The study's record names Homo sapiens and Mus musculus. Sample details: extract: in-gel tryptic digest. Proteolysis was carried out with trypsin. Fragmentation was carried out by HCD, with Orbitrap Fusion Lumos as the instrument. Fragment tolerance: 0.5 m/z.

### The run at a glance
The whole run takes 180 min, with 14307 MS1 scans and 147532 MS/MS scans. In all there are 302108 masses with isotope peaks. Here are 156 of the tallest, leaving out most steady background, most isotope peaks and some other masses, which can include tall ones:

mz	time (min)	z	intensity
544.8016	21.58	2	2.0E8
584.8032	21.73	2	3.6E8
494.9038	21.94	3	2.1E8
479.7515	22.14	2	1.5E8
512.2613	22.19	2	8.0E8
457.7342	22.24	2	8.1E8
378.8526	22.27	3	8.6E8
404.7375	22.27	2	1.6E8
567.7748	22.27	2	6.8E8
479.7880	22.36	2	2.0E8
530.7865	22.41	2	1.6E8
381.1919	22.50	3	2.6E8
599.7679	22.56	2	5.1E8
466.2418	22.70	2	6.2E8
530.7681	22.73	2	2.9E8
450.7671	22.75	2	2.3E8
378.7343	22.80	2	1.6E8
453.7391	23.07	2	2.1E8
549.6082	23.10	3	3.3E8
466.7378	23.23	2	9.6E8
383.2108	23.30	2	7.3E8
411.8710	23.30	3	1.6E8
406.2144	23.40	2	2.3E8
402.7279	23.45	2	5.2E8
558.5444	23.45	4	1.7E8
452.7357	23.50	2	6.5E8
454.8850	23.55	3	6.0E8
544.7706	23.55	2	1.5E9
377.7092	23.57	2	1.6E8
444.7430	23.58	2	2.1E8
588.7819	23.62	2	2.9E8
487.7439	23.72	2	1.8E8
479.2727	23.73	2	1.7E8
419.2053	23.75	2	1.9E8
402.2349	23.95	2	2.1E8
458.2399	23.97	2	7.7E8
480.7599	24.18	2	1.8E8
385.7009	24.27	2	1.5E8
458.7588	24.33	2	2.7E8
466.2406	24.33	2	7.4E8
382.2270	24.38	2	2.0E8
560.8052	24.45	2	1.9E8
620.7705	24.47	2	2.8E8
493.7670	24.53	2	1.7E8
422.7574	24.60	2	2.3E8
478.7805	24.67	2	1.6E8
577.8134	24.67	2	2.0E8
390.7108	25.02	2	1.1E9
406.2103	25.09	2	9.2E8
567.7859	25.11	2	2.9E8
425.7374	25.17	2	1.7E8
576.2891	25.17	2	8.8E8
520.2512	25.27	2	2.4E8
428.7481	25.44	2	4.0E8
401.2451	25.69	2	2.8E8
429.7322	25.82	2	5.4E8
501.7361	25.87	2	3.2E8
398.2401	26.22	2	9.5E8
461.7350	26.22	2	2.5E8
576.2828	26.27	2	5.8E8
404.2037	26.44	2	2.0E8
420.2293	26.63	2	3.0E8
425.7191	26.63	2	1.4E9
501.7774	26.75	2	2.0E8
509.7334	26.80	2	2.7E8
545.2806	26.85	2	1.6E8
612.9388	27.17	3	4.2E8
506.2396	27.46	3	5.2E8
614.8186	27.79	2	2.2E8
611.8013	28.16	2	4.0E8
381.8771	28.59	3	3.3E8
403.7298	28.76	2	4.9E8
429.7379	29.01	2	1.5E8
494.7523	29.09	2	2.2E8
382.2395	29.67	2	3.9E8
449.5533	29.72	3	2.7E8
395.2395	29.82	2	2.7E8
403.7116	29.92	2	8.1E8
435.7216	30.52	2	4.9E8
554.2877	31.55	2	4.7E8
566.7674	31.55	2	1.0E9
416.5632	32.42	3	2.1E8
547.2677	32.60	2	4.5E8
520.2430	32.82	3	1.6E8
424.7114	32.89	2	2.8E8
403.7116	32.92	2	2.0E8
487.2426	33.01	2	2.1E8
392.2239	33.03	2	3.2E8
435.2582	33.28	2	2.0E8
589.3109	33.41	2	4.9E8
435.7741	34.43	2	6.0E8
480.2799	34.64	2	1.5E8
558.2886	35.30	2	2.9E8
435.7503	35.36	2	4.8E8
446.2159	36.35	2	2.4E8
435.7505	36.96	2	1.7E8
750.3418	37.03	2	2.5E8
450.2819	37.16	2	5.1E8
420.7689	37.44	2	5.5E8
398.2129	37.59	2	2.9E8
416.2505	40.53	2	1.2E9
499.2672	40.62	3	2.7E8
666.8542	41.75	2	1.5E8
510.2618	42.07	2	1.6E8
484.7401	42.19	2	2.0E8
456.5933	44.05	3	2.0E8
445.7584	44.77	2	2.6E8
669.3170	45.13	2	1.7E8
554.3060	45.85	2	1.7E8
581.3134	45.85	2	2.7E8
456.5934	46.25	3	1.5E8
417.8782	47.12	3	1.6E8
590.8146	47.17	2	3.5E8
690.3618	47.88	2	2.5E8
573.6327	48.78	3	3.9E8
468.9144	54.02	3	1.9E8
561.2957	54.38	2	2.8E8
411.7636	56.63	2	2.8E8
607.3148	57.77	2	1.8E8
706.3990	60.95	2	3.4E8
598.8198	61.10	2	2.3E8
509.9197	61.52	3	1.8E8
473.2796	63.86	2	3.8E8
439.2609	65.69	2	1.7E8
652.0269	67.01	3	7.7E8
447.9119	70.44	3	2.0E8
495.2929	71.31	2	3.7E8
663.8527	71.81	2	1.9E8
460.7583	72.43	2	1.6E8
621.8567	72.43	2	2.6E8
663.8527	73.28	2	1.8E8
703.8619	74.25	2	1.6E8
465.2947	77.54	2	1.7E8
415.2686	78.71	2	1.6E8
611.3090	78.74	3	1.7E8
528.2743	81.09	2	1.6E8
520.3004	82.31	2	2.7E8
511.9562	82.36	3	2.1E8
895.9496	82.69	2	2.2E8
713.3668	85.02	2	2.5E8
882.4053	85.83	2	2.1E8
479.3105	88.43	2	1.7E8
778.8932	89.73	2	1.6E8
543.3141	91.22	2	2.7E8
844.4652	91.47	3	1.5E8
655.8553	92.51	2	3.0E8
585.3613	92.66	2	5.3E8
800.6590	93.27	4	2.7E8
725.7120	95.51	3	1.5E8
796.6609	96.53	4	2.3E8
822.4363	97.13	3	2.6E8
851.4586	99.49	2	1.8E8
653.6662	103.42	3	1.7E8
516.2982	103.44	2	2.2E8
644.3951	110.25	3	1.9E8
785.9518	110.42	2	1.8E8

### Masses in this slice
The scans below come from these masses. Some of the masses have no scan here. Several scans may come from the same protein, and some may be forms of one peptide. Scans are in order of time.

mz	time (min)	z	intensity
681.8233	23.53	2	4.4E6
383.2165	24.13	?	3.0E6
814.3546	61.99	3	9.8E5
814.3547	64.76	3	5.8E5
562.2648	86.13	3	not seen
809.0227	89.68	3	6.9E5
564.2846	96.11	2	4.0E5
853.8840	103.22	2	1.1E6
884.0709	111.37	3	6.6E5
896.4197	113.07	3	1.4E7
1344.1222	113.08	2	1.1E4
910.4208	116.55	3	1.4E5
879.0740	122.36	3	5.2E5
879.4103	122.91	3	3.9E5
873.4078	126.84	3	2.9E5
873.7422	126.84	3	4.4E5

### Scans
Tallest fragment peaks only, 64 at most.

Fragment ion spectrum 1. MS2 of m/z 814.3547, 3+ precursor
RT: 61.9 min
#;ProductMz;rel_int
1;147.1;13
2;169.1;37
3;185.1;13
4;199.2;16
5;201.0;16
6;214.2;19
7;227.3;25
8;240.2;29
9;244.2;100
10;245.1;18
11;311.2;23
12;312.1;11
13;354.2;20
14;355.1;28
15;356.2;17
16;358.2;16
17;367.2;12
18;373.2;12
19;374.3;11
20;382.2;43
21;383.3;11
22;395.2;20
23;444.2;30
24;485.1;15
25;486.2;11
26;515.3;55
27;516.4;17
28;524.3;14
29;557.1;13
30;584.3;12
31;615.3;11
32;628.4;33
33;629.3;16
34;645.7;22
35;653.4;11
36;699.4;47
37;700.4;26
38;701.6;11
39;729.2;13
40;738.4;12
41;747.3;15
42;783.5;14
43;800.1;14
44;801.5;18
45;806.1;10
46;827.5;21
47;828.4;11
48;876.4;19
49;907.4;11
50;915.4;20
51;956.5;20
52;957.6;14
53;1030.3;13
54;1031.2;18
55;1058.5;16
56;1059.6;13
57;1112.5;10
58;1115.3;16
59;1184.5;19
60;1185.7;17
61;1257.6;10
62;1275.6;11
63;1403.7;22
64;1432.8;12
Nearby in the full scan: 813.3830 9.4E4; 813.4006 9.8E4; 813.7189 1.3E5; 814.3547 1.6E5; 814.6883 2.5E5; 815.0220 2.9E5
Identified fragments: y1+ +K = 147.1, y2+ +P = 244.2, y3+ +E = 373.2, y4+ +A = 444.2, y5+ +A = 515.3, y6+ +L = 628.4, y7+ +A = 699.4, y8+ +Q = 827.5, y9+ +E = 956.5, y10+ +C[Nethylmaleimide] = 1184.5, y17++ = 1030.3, b3+ +AAA = 214.2, b4+ +P = 311.2, b5+ +A = 382.2, b12+ = 1257.6, b16++ = 907.4, a5+ = 354.2, b5+ iso1 = 383.3, y5+ iso1 = 516.4, y7+ iso1 = 700.4, y8+ iso1 = 828.4, y9+ iso1 = 957.6
Proposed sequence: AAAPAPEEEM[Oxidation]DEC[Nethylmaleimide]EQALAAEPK, confident
Protein: Elongation factor 1-gamma (EEF1G, P26641, Homo sapiens)

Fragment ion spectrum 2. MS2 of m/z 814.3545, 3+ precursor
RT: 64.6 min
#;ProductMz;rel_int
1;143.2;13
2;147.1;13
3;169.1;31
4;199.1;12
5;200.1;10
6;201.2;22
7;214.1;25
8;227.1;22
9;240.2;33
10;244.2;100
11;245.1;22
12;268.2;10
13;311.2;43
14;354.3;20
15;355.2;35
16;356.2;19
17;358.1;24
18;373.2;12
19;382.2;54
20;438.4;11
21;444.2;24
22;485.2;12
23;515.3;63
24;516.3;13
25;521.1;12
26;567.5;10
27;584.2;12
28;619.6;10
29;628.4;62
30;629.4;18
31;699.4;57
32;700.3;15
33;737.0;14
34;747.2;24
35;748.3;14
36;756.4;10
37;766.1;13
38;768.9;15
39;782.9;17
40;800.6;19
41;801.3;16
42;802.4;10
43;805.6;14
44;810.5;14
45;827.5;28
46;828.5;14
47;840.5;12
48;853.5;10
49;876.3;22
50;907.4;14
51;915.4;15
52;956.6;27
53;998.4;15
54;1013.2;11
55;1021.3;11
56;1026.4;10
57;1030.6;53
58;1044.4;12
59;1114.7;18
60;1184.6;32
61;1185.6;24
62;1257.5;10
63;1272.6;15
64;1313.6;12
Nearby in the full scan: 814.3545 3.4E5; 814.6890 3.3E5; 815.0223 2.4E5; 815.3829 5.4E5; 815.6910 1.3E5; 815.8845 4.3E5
Same precursor as scan 1, but 3 min later. The peaks in common include that scan's y4+, y5+, y6+, y7+, y8+, y9+, y10+ and y17++.
Identified fragments: y1+ +K = 147.1, y2+ +P = 244.2, y3+ +E = 373.2, y4+ +A = 444.2, y5+ +A = 515.3, y6+ +L = 628.4, y7+ +A = 699.4, y8+ +Q = 827.5, y9+ +E = 956.6, y10+ +C[Nethylmaleimide] = 1184.6, y11+ +E = 1313.6, y17++ = 1030.6, y19++ +PA = 1114.7, b2+ +AA = 143.2, b3+ +A = 214.1, b4+ +P = 311.2, b5+ +A = 382.2, b6++ +P = 240.2, b12+ = 1257.5, b16++ = 907.4, y2-NH3+ = 227.1, y3-H2O+ = 355.2, y8-NH3+ = 810.5, a5+ = 354.3, y5+ iso1 = 516.3, y7+ iso1 = 700.3, y8+ iso1 = 828.5
Proposed sequence: AAAPAPEEEM[Oxidation]DEC[Nethylmaleimide]EQALAAEPK, confident
Protein: Elongation factor 1-gamma (EEF1G, P26641, Homo sapiens)

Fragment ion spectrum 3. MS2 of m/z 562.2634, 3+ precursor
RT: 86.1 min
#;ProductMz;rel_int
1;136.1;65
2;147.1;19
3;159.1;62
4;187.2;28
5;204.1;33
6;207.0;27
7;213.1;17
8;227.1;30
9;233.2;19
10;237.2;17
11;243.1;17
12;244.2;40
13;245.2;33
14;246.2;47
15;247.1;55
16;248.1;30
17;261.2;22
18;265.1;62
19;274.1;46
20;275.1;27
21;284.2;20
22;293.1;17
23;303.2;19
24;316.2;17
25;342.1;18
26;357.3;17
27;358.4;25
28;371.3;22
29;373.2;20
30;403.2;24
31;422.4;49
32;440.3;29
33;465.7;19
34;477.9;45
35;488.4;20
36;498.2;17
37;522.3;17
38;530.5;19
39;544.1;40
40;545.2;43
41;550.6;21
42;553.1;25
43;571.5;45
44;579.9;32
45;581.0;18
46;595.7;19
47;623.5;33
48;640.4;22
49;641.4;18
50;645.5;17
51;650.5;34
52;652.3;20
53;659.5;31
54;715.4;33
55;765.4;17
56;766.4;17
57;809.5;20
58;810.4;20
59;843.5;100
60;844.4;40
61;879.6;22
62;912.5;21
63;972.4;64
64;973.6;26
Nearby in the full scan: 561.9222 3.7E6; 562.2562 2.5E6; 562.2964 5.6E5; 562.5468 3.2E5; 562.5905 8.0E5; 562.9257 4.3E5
Identified fragments: y1+ +K = 147.1, y2+ +G = 204.1, y3+ +V = 303.2, y4+ +H = 440.3, y6+ +FQ = 715.4, y6++ = 358.4, y8+ +GA = 843.5, y8++ = 422.4, y9+ +E = 972.4, y10++ +W = 579.9, b2+ +EY = 293.1, a2+ = 265.1, y11++ or b10++ = 623.5, immonium Y = 136.1, immonium W = 159.1, y8+ iso1 = 844.4, y9+ iso1 = 973.6
Proposed sequence: EYFSWEGAFQHVGK, confident
Protein: Elongation factor 1-gamma (EEF1G, P26641, Homo sapiens)

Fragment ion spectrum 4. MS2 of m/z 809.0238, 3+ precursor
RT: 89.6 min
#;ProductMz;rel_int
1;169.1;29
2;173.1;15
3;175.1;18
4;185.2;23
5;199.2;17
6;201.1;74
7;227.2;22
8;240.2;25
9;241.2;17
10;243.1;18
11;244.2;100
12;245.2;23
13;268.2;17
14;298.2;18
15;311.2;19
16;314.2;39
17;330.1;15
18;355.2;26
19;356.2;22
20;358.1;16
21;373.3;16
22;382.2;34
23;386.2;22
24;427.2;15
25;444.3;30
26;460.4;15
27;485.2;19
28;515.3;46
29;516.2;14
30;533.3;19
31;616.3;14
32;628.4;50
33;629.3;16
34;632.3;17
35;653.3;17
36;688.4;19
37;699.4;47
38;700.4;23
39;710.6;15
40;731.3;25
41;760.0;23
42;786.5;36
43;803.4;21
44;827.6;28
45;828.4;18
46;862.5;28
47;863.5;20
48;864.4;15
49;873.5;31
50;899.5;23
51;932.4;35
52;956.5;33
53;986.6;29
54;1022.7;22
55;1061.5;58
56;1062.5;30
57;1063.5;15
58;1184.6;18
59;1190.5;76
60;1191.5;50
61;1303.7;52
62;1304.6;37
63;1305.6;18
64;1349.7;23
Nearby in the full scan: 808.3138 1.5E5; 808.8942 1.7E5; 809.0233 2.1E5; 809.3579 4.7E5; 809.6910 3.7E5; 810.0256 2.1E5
Compared with scan 2, this peptide measures about 15.99 Da lighter. Recurring here: that scan's y3+, y4+, y5+, y6+, y7+, y8+, y9+ and y10+. Moved by the same mass, divided by the ion's charge: scan 2's b16++ to 899.5, y17++ to 1022.7.
Identified fragments: y2+ +PK = 244.2, y3+ +E = 373.3, y4+ +A = 444.3, y5+ +A = 515.3, y6+ +L = 628.4, y7+ +A = 699.4, y8+ +Q = 827.6, y9+ +E = 956.5, y10+ +C[Nethylmaleimide] = 1184.6, y17++ = 1022.7, b4+ = 311.2, b5+ +A = 382.2, b16++ = 899.5, y2-NH3+ = 227.2, y3-H2O+ = 355.2, y4-NH3+ = 427.2, parent-H2O+++ = 803.4, y5+ iso1 = 516.2, y6+ iso1 = 629.3, y7+ iso1 = 700.4, y8+ iso1 = 828.4
Proposed sequence: AAAPAPEEEMDEC[Nethylmaleimide]EQALAAEPK, confident
Protein: Elongation factor 1-gamma (EEF1G, P26641, Homo sapiens)

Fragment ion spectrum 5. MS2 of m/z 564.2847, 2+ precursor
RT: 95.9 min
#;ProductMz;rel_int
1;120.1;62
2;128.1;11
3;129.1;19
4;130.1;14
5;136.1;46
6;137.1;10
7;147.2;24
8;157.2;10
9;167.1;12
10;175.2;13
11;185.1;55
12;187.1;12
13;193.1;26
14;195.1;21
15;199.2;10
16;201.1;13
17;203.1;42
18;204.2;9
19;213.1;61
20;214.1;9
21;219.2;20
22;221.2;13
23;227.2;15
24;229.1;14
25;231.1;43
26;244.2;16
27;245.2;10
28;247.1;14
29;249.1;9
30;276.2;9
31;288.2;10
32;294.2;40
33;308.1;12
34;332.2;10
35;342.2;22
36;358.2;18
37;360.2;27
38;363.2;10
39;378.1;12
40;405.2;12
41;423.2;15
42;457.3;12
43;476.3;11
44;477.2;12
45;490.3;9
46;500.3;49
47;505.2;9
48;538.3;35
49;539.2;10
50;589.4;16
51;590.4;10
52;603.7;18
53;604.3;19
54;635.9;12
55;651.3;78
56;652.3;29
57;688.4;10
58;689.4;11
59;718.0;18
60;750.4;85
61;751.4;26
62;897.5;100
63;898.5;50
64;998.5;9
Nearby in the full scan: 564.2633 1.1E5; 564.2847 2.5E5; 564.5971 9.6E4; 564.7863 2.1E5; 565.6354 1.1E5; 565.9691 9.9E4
Identified fragments: y1+ +K = 147.2, y2+ +F = 294.2, y3+ +E = 423.2, y4+ +D = 538.3, y5+ +L = 651.3, y6+ +V = 750.4, y7+ +F = 897.5, y8+ +T = 998.5, b2+ +[Acetyl]-ST = 231.1, b3+ +F = 378.1, b4+ +V = 477.2, y1-H2O+ = 129.1, y2-H2O+ = 276.2, b2-H2O+ = 213.1, b3-H2O+ = 360.2, a2+ = 203.1, immonium F = 120.1, y4+ iso1 = 539.2, y5+ iso1 = 652.3, y6+ iso1 = 751.4, y7+ iso1 = 898.5
Proposed sequence: [Acetyl]-STFVLDEFK, likely
Protein: Elongation factor 1-gamma (EEF1G, P26641, Homo sapiens), if the peptide is right

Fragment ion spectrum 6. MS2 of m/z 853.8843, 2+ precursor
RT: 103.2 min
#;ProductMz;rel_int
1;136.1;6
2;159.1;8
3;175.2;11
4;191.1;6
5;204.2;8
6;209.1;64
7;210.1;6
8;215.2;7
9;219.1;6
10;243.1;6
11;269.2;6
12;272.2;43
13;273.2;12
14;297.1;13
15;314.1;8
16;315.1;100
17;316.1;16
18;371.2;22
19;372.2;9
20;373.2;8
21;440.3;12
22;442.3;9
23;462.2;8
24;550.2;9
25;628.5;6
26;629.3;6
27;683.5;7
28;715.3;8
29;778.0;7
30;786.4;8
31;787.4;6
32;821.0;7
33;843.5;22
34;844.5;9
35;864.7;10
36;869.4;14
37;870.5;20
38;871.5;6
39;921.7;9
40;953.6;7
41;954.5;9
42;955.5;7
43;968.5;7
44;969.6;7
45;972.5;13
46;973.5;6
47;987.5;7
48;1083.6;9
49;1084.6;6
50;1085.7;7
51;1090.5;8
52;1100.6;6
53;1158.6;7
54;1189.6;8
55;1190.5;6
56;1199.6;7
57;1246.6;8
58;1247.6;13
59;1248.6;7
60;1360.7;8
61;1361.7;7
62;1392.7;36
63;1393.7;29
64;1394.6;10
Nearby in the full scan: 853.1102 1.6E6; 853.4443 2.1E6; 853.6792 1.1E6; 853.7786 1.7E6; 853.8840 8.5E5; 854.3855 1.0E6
Compared with scan 3, this peptide measures about 21.99 Da heavier. The peaks in common include that scan's y2+, y4+, y6+, y8+ and y9+. Moved by the same mass: that scan's b2+ to 315.1.
Identified fragments: y2+ +GK = 204.2, y4+ +HV = 440.3, y6+ +FQ = 715.3, y7+ +A = 786.4, y8+ +G = 843.5, y9+ +E = 972.5, y10+ +W = 1158.6, y12+ +FS = 1392.7, b2+ +E[Cation:Na]Y = 315.1, b3+ +F = 462.2, y5-H2O+ = 550.2, y9-H2O+ = 954.5, b2-H2O+ = 297.1, immonium Y = 136.1, immonium W = 159.1, y8+ iso1 = 844.5, y9+ iso1 = 973.5, y12+ iso1 = 1393.7
Proposed sequence: EYFSWEGAFQHVGK, carrying a sodium ion in place of a proton (+21.982 Da) at an undetermined site, probable
Protein: Elongation factor 1-gamma (EEF1G, P26641, Homo sapiens)

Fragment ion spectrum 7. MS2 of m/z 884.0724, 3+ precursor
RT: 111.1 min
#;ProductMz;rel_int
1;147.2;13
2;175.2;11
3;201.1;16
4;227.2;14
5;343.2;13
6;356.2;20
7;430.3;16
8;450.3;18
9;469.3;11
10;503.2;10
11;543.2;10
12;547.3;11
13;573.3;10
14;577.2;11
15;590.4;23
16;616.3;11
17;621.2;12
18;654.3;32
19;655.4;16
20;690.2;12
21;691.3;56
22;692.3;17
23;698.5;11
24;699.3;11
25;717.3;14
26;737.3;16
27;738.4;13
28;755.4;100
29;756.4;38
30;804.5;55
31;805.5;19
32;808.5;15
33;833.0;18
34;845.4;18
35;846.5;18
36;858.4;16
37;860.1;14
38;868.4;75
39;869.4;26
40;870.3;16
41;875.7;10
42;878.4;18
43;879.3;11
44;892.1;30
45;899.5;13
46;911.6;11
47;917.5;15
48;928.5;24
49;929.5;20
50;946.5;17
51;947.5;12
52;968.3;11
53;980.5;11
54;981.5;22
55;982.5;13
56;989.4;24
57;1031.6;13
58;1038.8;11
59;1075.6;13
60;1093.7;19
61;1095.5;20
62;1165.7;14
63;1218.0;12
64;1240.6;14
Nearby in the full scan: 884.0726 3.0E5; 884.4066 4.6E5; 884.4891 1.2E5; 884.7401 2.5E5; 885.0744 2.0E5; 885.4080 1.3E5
Identified fragments: y1+ +R = 175.2, y3+ +FQ = 450.3, y5+ +GM[Oxidation] = 654.3, y6+ +T = 755.4, y7+ +I = 868.4, y8+ +L = 981.5, y9+ +N = 1095.5, b4+ = 503.2, b5+ +L = 616.3, b6+ +T = 717.3, b7+ +Q = 845.4, b8+ +T = 946.5, b10+ +FM[Oxidation] = 1240.6, b14++ = 892.1, y6-H2O+ = 737.3, b2-H2O+ = 227.2, b3-H2O+ = 356.2, b8-H2O+ = 928.5, b9-H2O+ = 1075.6, b19-H2O++ = 1165.7, y5+ iso1 = 655.4, y6+ iso1 = 756.4, y7+ iso1 = 869.4, b8+ iso1 = 947.5, y8+ iso1 = 982.5
Proposed sequence: FPEELTQTFM[Oxidation]SC[Nethylmaleimide]NLITGM[Oxidation]FQR, confident
Protein: Elongation factor 1-gamma (EEF1G, P26641, Homo sapiens)

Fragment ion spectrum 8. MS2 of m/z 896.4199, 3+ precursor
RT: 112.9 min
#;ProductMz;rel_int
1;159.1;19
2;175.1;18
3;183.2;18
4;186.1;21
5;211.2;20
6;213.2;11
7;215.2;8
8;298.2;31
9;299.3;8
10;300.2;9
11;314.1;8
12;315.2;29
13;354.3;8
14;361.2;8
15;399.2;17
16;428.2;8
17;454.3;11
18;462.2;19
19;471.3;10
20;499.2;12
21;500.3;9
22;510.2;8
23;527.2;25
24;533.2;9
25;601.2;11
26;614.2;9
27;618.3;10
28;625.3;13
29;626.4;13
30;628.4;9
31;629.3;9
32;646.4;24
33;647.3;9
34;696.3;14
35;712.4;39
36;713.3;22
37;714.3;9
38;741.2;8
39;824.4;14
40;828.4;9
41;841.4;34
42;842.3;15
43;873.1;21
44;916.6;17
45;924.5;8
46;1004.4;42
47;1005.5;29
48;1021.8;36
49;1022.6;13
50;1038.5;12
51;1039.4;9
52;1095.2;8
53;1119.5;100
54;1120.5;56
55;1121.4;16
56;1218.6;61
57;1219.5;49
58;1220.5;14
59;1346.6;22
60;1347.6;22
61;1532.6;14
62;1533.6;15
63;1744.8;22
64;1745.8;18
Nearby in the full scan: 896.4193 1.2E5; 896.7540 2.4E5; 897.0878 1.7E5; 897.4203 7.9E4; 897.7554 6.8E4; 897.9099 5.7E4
Identified fragments: y1+ +R = 175.1, y2+ +W = 361.2, y3+ +T = 462.2, y4+ +Y = 625.3, y5+ +S = 712.4, y6+ +E = 841.4, y7+ +Y = 1004.4, y8+ +D = 1119.5, y9+ +V = 1218.6, y10+ +Q = 1346.6, y11+ +W = 1532.6, y13+ +PD = 1744.8, y13++ = 873.1, y14++ +S = 916.6, y16++ +PL = 1021.8, y17++ +F = 1095.2, b2+ +GQ = 186.1, b3+ +E = 315.2, b4+ +L = 428.2, b5+ +A = 499.2, b6+ +F = 646.4, b3-NH3+ = 298.2, b6-NH3+ = 629.3, a5+ = 471.3, y12++ or y6-NH3+ = 824.4, immonium W = 159.1, b6+ iso1 = 647.3, y5+ iso1 = 713.3, y6+ iso1 = 842.3, y7+ iso1 = 1005.5, y8+ iso1 = 1120.5, y9+ iso1 = 1219.5, y10+ iso1 = 1347.6, y11+ iso1 = 1533.6, y13+ iso1 = 1745.8
Proposed sequence: GQELAFPLSPDWQVDYESYTWR, confident
Protein: Elongation factor 1-gamma (EEF1G, P26641, Homo sapiens)

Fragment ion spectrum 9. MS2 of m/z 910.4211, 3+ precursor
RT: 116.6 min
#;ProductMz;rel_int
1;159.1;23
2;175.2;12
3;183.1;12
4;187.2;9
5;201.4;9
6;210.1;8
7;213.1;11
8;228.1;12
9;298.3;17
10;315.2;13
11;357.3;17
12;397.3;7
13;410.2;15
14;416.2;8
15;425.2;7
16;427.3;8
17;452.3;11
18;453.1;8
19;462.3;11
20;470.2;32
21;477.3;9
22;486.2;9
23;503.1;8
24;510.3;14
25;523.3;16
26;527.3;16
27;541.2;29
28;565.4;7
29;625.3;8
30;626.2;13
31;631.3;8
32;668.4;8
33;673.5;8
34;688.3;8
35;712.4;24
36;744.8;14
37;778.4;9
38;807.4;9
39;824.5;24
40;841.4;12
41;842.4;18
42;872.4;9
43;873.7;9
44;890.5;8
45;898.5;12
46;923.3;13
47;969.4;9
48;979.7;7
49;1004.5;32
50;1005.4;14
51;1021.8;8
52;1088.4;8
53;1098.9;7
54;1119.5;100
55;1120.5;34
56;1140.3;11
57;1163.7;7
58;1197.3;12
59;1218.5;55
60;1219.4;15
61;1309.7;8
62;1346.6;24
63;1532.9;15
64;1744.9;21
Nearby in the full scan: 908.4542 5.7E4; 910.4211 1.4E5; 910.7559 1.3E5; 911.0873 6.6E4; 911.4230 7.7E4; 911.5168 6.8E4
Relative to scan 8, this peptide measures about 42.00 Da heavier. Recurring here: that scan's y5+, y6+, y7+, y8+, y9+, y10+, y13+ and y16++. Moved by the same mass: scan 8's b2+ to 228.1, b3+ to 357.3, b4+ to 470.2, b5+ to 541.2, b6+ to 688.3.
Identified fragments: y1+ +R = 175.2, y3+ +TW = 462.3, y4+ +Y = 625.3, y5+ +S = 712.4, y6+ +E = 841.4, y7+ +Y = 1004.5, y7++ = 503.1, y8+ +D = 1119.5, y9+ +V = 1218.5, y10+ +Q = 1346.6, y12++ +DW = 824.5, y13+ +P = 1744.9, y16++ +PLS = 1021.8, b2+ +[Acetyl]-GQ = 228.1, b3+ +E = 357.3, b4+ +L = 470.2, b5+ +A = 541.2, b6+ +F = 688.3, b8+ +PL = 898.5, b2-H2O+ = 210.1, b4-H2O+ = 452.3, b5-H2O+ = 523.3, immonium W = 159.1, y7+ iso1 = 1005.4, y8+ iso1 = 1120.5, y9+ iso1 = 1219.4
Proposed sequence: [Acetyl]-GQELAFPLSPDWQVDYESYTWR, likely
Protein: Elongation factor 1-gamma (EEF1G, P26641, Homo sapiens), if the peptide is right

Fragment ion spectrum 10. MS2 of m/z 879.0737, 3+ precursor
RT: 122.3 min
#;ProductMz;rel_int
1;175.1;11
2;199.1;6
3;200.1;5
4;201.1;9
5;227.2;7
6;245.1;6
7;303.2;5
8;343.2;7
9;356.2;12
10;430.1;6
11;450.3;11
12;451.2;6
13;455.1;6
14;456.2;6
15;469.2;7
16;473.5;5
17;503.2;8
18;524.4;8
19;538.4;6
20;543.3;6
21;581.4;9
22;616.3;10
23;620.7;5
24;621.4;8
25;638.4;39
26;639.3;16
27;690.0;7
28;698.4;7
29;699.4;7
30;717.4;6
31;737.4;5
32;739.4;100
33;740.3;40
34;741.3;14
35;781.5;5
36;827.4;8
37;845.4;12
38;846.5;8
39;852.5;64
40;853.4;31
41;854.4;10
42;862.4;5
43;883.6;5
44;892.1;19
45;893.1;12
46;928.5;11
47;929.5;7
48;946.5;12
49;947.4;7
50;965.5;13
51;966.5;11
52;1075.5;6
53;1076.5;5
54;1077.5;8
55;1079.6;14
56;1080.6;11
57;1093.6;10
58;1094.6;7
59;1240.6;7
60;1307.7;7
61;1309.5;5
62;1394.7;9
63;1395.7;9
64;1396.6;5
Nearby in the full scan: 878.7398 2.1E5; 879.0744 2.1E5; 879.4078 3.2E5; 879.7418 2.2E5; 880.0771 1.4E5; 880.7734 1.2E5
Identified fragments: y1+ +R = 175.1, y2+ +Q = 303.2, y3+ +F = 450.3, y4+ +M = 581.4, y5+ +G = 638.4, y6+ +T = 739.4, y7+ +I = 852.5, y8+ +L = 965.5, y9+ +N = 1079.6, y10+ +C[Nethylmaleimide] = 1307.7, y11+ +S = 1394.7, b2+ +FP = 245.1, b4+ +EE = 503.2, b5+ +L = 616.3, b6+ +T = 717.4, b7+ +Q = 845.4, b8+ +T = 946.5, b9+ +F = 1093.6, b10+ +M[Oxidation] = 1240.6, b14++ = 892.1, b2-H2O+ = 227.2, b3-H2O+ = 356.2, b6-H2O+ = 699.4, b7-H2O+ = 827.4, b8-H2O+ = 928.5, b9-H2O+ = 1075.5, b11-H2O+ = 1309.5, y5+ iso1 = 639.3, y6+ iso1 = 740.3, b7+ iso1 = 846.5, y7+ iso1 = 853.4, y9+ iso1 = 1080.6, b9+ iso1 = 1094.6, y11+ iso1 = 1395.7
Proposed sequence: FPEELTQTFM[Oxidation]SC[Nethylmaleimide]NLITGMFQR via the M+1 peak, confident
Protein: Elongation factor 1-gamma (EEF1G, P26641, Homo sapiens)

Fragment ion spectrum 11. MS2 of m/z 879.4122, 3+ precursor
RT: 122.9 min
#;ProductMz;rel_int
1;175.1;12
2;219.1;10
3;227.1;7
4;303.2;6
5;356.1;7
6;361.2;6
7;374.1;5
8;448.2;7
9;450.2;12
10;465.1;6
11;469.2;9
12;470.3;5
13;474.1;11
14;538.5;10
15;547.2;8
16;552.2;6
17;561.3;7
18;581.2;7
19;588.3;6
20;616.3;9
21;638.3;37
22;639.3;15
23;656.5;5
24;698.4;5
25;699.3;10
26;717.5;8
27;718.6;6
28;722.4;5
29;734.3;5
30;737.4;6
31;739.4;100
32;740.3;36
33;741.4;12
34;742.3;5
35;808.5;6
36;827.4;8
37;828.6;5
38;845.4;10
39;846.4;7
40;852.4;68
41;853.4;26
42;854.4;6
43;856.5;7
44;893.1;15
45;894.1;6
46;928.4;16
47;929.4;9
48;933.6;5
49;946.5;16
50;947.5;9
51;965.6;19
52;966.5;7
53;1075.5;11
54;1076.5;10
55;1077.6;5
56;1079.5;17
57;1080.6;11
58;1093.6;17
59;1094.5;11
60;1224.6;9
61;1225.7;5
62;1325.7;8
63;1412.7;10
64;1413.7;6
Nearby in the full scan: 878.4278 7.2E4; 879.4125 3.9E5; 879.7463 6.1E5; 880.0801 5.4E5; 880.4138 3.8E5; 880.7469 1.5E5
Identified fragments: y1+ +R = 175.1, y2+ +Q = 303.2, y3+ +F = 450.2, y4+ +M = 581.2, y5+ +G = 638.3, y6+ +T = 739.4, y7+ +I = 852.4, y8+ +L = 965.6, y9+ +N = 1079.5, b3+ +FPE = 374.1, b5+ +EL = 616.3, b6+ +T = 717.5, b8+ +QT = 946.5, b9+ +F = 1093.6, y6-NH3+ = 722.4, b2-H2O+ = 227.1, b3-H2O+ = 356.1, b6-H2O+ = 699.3, b7-H2O+ = 827.4, b8-H2O+ = 928.4, b9-H2O+ = 1075.5, a5+ = 588.3, b7+ or y13++ = 845.4, y5+ iso1 = 639.3, y6+ iso1 = 740.3, b7-H2O+ iso1 = 828.6, y7+ iso1 = 853.4, y8+ iso1 = 966.5, y9+ iso1 = 1080.6, b9+ iso1 = 1094.5
Proposed sequence: FPEELTQTFM[Oxidation]SC[Nethylmaleimide]NLITGMFQR via the M+2 peak, confident
Protein: Elongation factor 1-gamma (EEF1G, P26641, Homo sapiens)

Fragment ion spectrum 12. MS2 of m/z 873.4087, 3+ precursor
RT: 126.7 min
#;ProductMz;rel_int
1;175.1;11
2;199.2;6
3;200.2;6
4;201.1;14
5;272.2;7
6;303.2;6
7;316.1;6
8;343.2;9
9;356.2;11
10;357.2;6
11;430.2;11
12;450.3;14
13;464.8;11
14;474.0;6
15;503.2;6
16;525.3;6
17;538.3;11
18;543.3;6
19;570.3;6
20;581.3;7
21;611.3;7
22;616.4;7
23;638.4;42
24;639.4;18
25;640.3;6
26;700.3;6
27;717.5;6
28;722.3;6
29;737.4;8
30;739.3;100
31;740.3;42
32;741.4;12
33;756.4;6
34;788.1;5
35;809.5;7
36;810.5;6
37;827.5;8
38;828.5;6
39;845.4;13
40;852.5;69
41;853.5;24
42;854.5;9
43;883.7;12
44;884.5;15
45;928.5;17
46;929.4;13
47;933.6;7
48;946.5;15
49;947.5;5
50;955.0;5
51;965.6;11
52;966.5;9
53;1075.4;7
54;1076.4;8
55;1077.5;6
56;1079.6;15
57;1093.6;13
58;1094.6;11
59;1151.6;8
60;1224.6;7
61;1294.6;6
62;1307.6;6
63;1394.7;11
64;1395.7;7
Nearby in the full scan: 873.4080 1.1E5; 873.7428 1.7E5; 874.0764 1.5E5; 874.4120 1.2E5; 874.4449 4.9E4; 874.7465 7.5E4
Against scan 7, the neutral mass is about 31.99 Da lighter. The peaks in common include that scan's b4+, b5+, b6+, b7+, b8+, y1+ and y3+.
Identified fragments: y1+ +R = 175.1, y2+ +Q = 303.2, y3+ +F = 450.3, y4+ +M = 581.3, y5+ +G = 638.4, y6+ +T = 739.3, y7+ +I = 852.5, y8+ +L = 965.6, y9+ +N = 1079.6, y10+ +C[Nethylmaleimide] = 1307.6, y11+ +S = 1394.7, b4+ = 503.2, b5+ +L = 616.4, b6+ +T = 717.5, b7+ +Q = 845.4, b8+ +T = 946.5, b9+ +F = 1093.6, b10+ +M = 1224.6, b14++ = 883.7, y6-NH3+ = 722.3, b3-H2O+ = 356.2, b8-H2O+ = 928.5, b11-NH3+ = 1294.6, b7-H2O+ or b13++ = 827.5, y5+ iso1 = 639.4, y6+ iso1 = 740.3, y7+ iso1 = 853.5, b9+ iso1 = 1094.6, y11+ iso1 = 1395.7
Proposed sequence: FPEELTQTFMSC[Nethylmaleimide]NLITGMFQR, confident
Protein: Elongation factor 1-gamma (EEF1G, P26641, Homo sapiens)

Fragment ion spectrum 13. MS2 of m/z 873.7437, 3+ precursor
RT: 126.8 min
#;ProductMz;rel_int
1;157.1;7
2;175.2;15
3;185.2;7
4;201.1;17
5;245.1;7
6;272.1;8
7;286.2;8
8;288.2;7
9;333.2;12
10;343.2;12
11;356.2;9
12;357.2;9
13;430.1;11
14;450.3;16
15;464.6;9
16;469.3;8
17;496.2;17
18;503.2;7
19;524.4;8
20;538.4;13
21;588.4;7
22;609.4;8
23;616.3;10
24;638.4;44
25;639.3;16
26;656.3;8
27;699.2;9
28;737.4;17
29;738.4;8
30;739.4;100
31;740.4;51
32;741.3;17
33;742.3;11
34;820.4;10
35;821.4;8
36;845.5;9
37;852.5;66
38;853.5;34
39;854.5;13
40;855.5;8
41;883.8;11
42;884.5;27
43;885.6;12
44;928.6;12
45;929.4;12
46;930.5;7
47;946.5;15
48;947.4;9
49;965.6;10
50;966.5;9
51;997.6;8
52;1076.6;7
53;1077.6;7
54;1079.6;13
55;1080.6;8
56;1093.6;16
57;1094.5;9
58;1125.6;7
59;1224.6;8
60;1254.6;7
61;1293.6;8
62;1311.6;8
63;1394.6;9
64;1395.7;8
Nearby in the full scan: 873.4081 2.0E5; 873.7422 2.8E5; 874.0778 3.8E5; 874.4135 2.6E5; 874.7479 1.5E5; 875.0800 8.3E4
Identified fragments: y1+ +R = 175.2, y3+ +FQ = 450.3, y5+ +GM = 638.4, y6+ +T = 739.4, y7+ +I = 852.5, y8+ +L = 965.6, y9+ +N = 1079.6, y11+ +SC[Nethylmaleimide] = 1394.6, b2+ +FP = 245.1, b4+ +EE = 503.2, b5+ +L = 616.3, b7+ +TQ = 845.5, b8+ +T = 946.5, b9+ +F = 1093.6, b10+ +M = 1224.6, b11+ +S = 1311.6, b11++ = 656.3, b14++ +C[Nethylmaleimide]NL = 883.8, y1-H2O+ = 157.1, y2-NH3+ = 286.2, b3-H2O+ = 356.2, b11-H2O+ = 1293.6, a5+ = 588.4, y5+ iso1 = 639.3, y6+ iso1 = 740.4, y7+ iso1 = 853.5, b8+ iso1 = 947.4, y9+ iso1 = 1080.6, b9+ iso1 = 1094.5, y11+ iso1 = 1395.7
Proposed sequence: FPEELTQTFMSC[Nethylmaleimide]NLITGMFQR via the M+1 peak, confident
Protein: Elongation factor 1-gamma (EEF1G, P26641, Homo sapiens)

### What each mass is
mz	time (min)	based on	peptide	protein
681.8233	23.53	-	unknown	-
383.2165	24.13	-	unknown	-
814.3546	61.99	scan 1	AAAPAPEEEM[Oxidation]DEC[Nethylmaleimide]EQALAAEPK	EEF1G
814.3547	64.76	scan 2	AAAPAPEEEM[Oxidation]DEC[Nethylmaleimide]EQALAAEPK	EEF1G
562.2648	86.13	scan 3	EYFSWEGAFQHVGK	EEF1G
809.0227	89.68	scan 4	AAAPAPEEEMDEC[Nethylmaleimide]EQALAAEPK	EEF1G
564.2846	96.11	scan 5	[Acetyl]-STFVLDEFK (uncertain)	EEF1G, if the peptide is right
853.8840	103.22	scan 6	EYFSWEGAFQHVGK + a sodium ion in place of a proton (+21.982 Da) (site open)	EEF1G
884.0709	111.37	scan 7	FPEELTQTFM[Oxidation]SC[Nethylmaleimide]NLITGM[Oxidation]FQR	EEF1G
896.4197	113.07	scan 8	GQELAFPLSPDWQVDYESYTWR	EEF1G
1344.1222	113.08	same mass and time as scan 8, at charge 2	GQELAFPLSPDWQVDYESYTWR	EEF1G
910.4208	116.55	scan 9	[Acetyl]-GQELAFPLSPDWQVDYESYTWR (uncertain)	EEF1G, if the peptide is right
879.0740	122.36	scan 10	FPEELTQTFM[Oxidation]SC[Nethylmaleimide]NLITGMFQR via the M+1 peak	EEF1G
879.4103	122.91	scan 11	FPEELTQTFM[Oxidation]SC[Nethylmaleimide]NLITGMFQR via the M+2 peak	EEF1G
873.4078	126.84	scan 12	FPEELTQTFMSC[Nethylmaleimide]NLITGMFQR	EEF1G
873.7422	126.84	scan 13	FPEELTQTFMSC[Nethylmaleimide]NLITGMFQR via the M+1 peak	EEF1G

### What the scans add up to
- Scans 1, 2, 3, 4, 6, 7, 8, 10, 11, 12 and 13: 4 peptides of Elongation factor 1-gamma (EEF1G, P26641, Homo sapiens). These scans cover residues 254-275, 328-348, 379-400 and 415-428 of its 437 residues. Scans 5 and 9 may belong here too.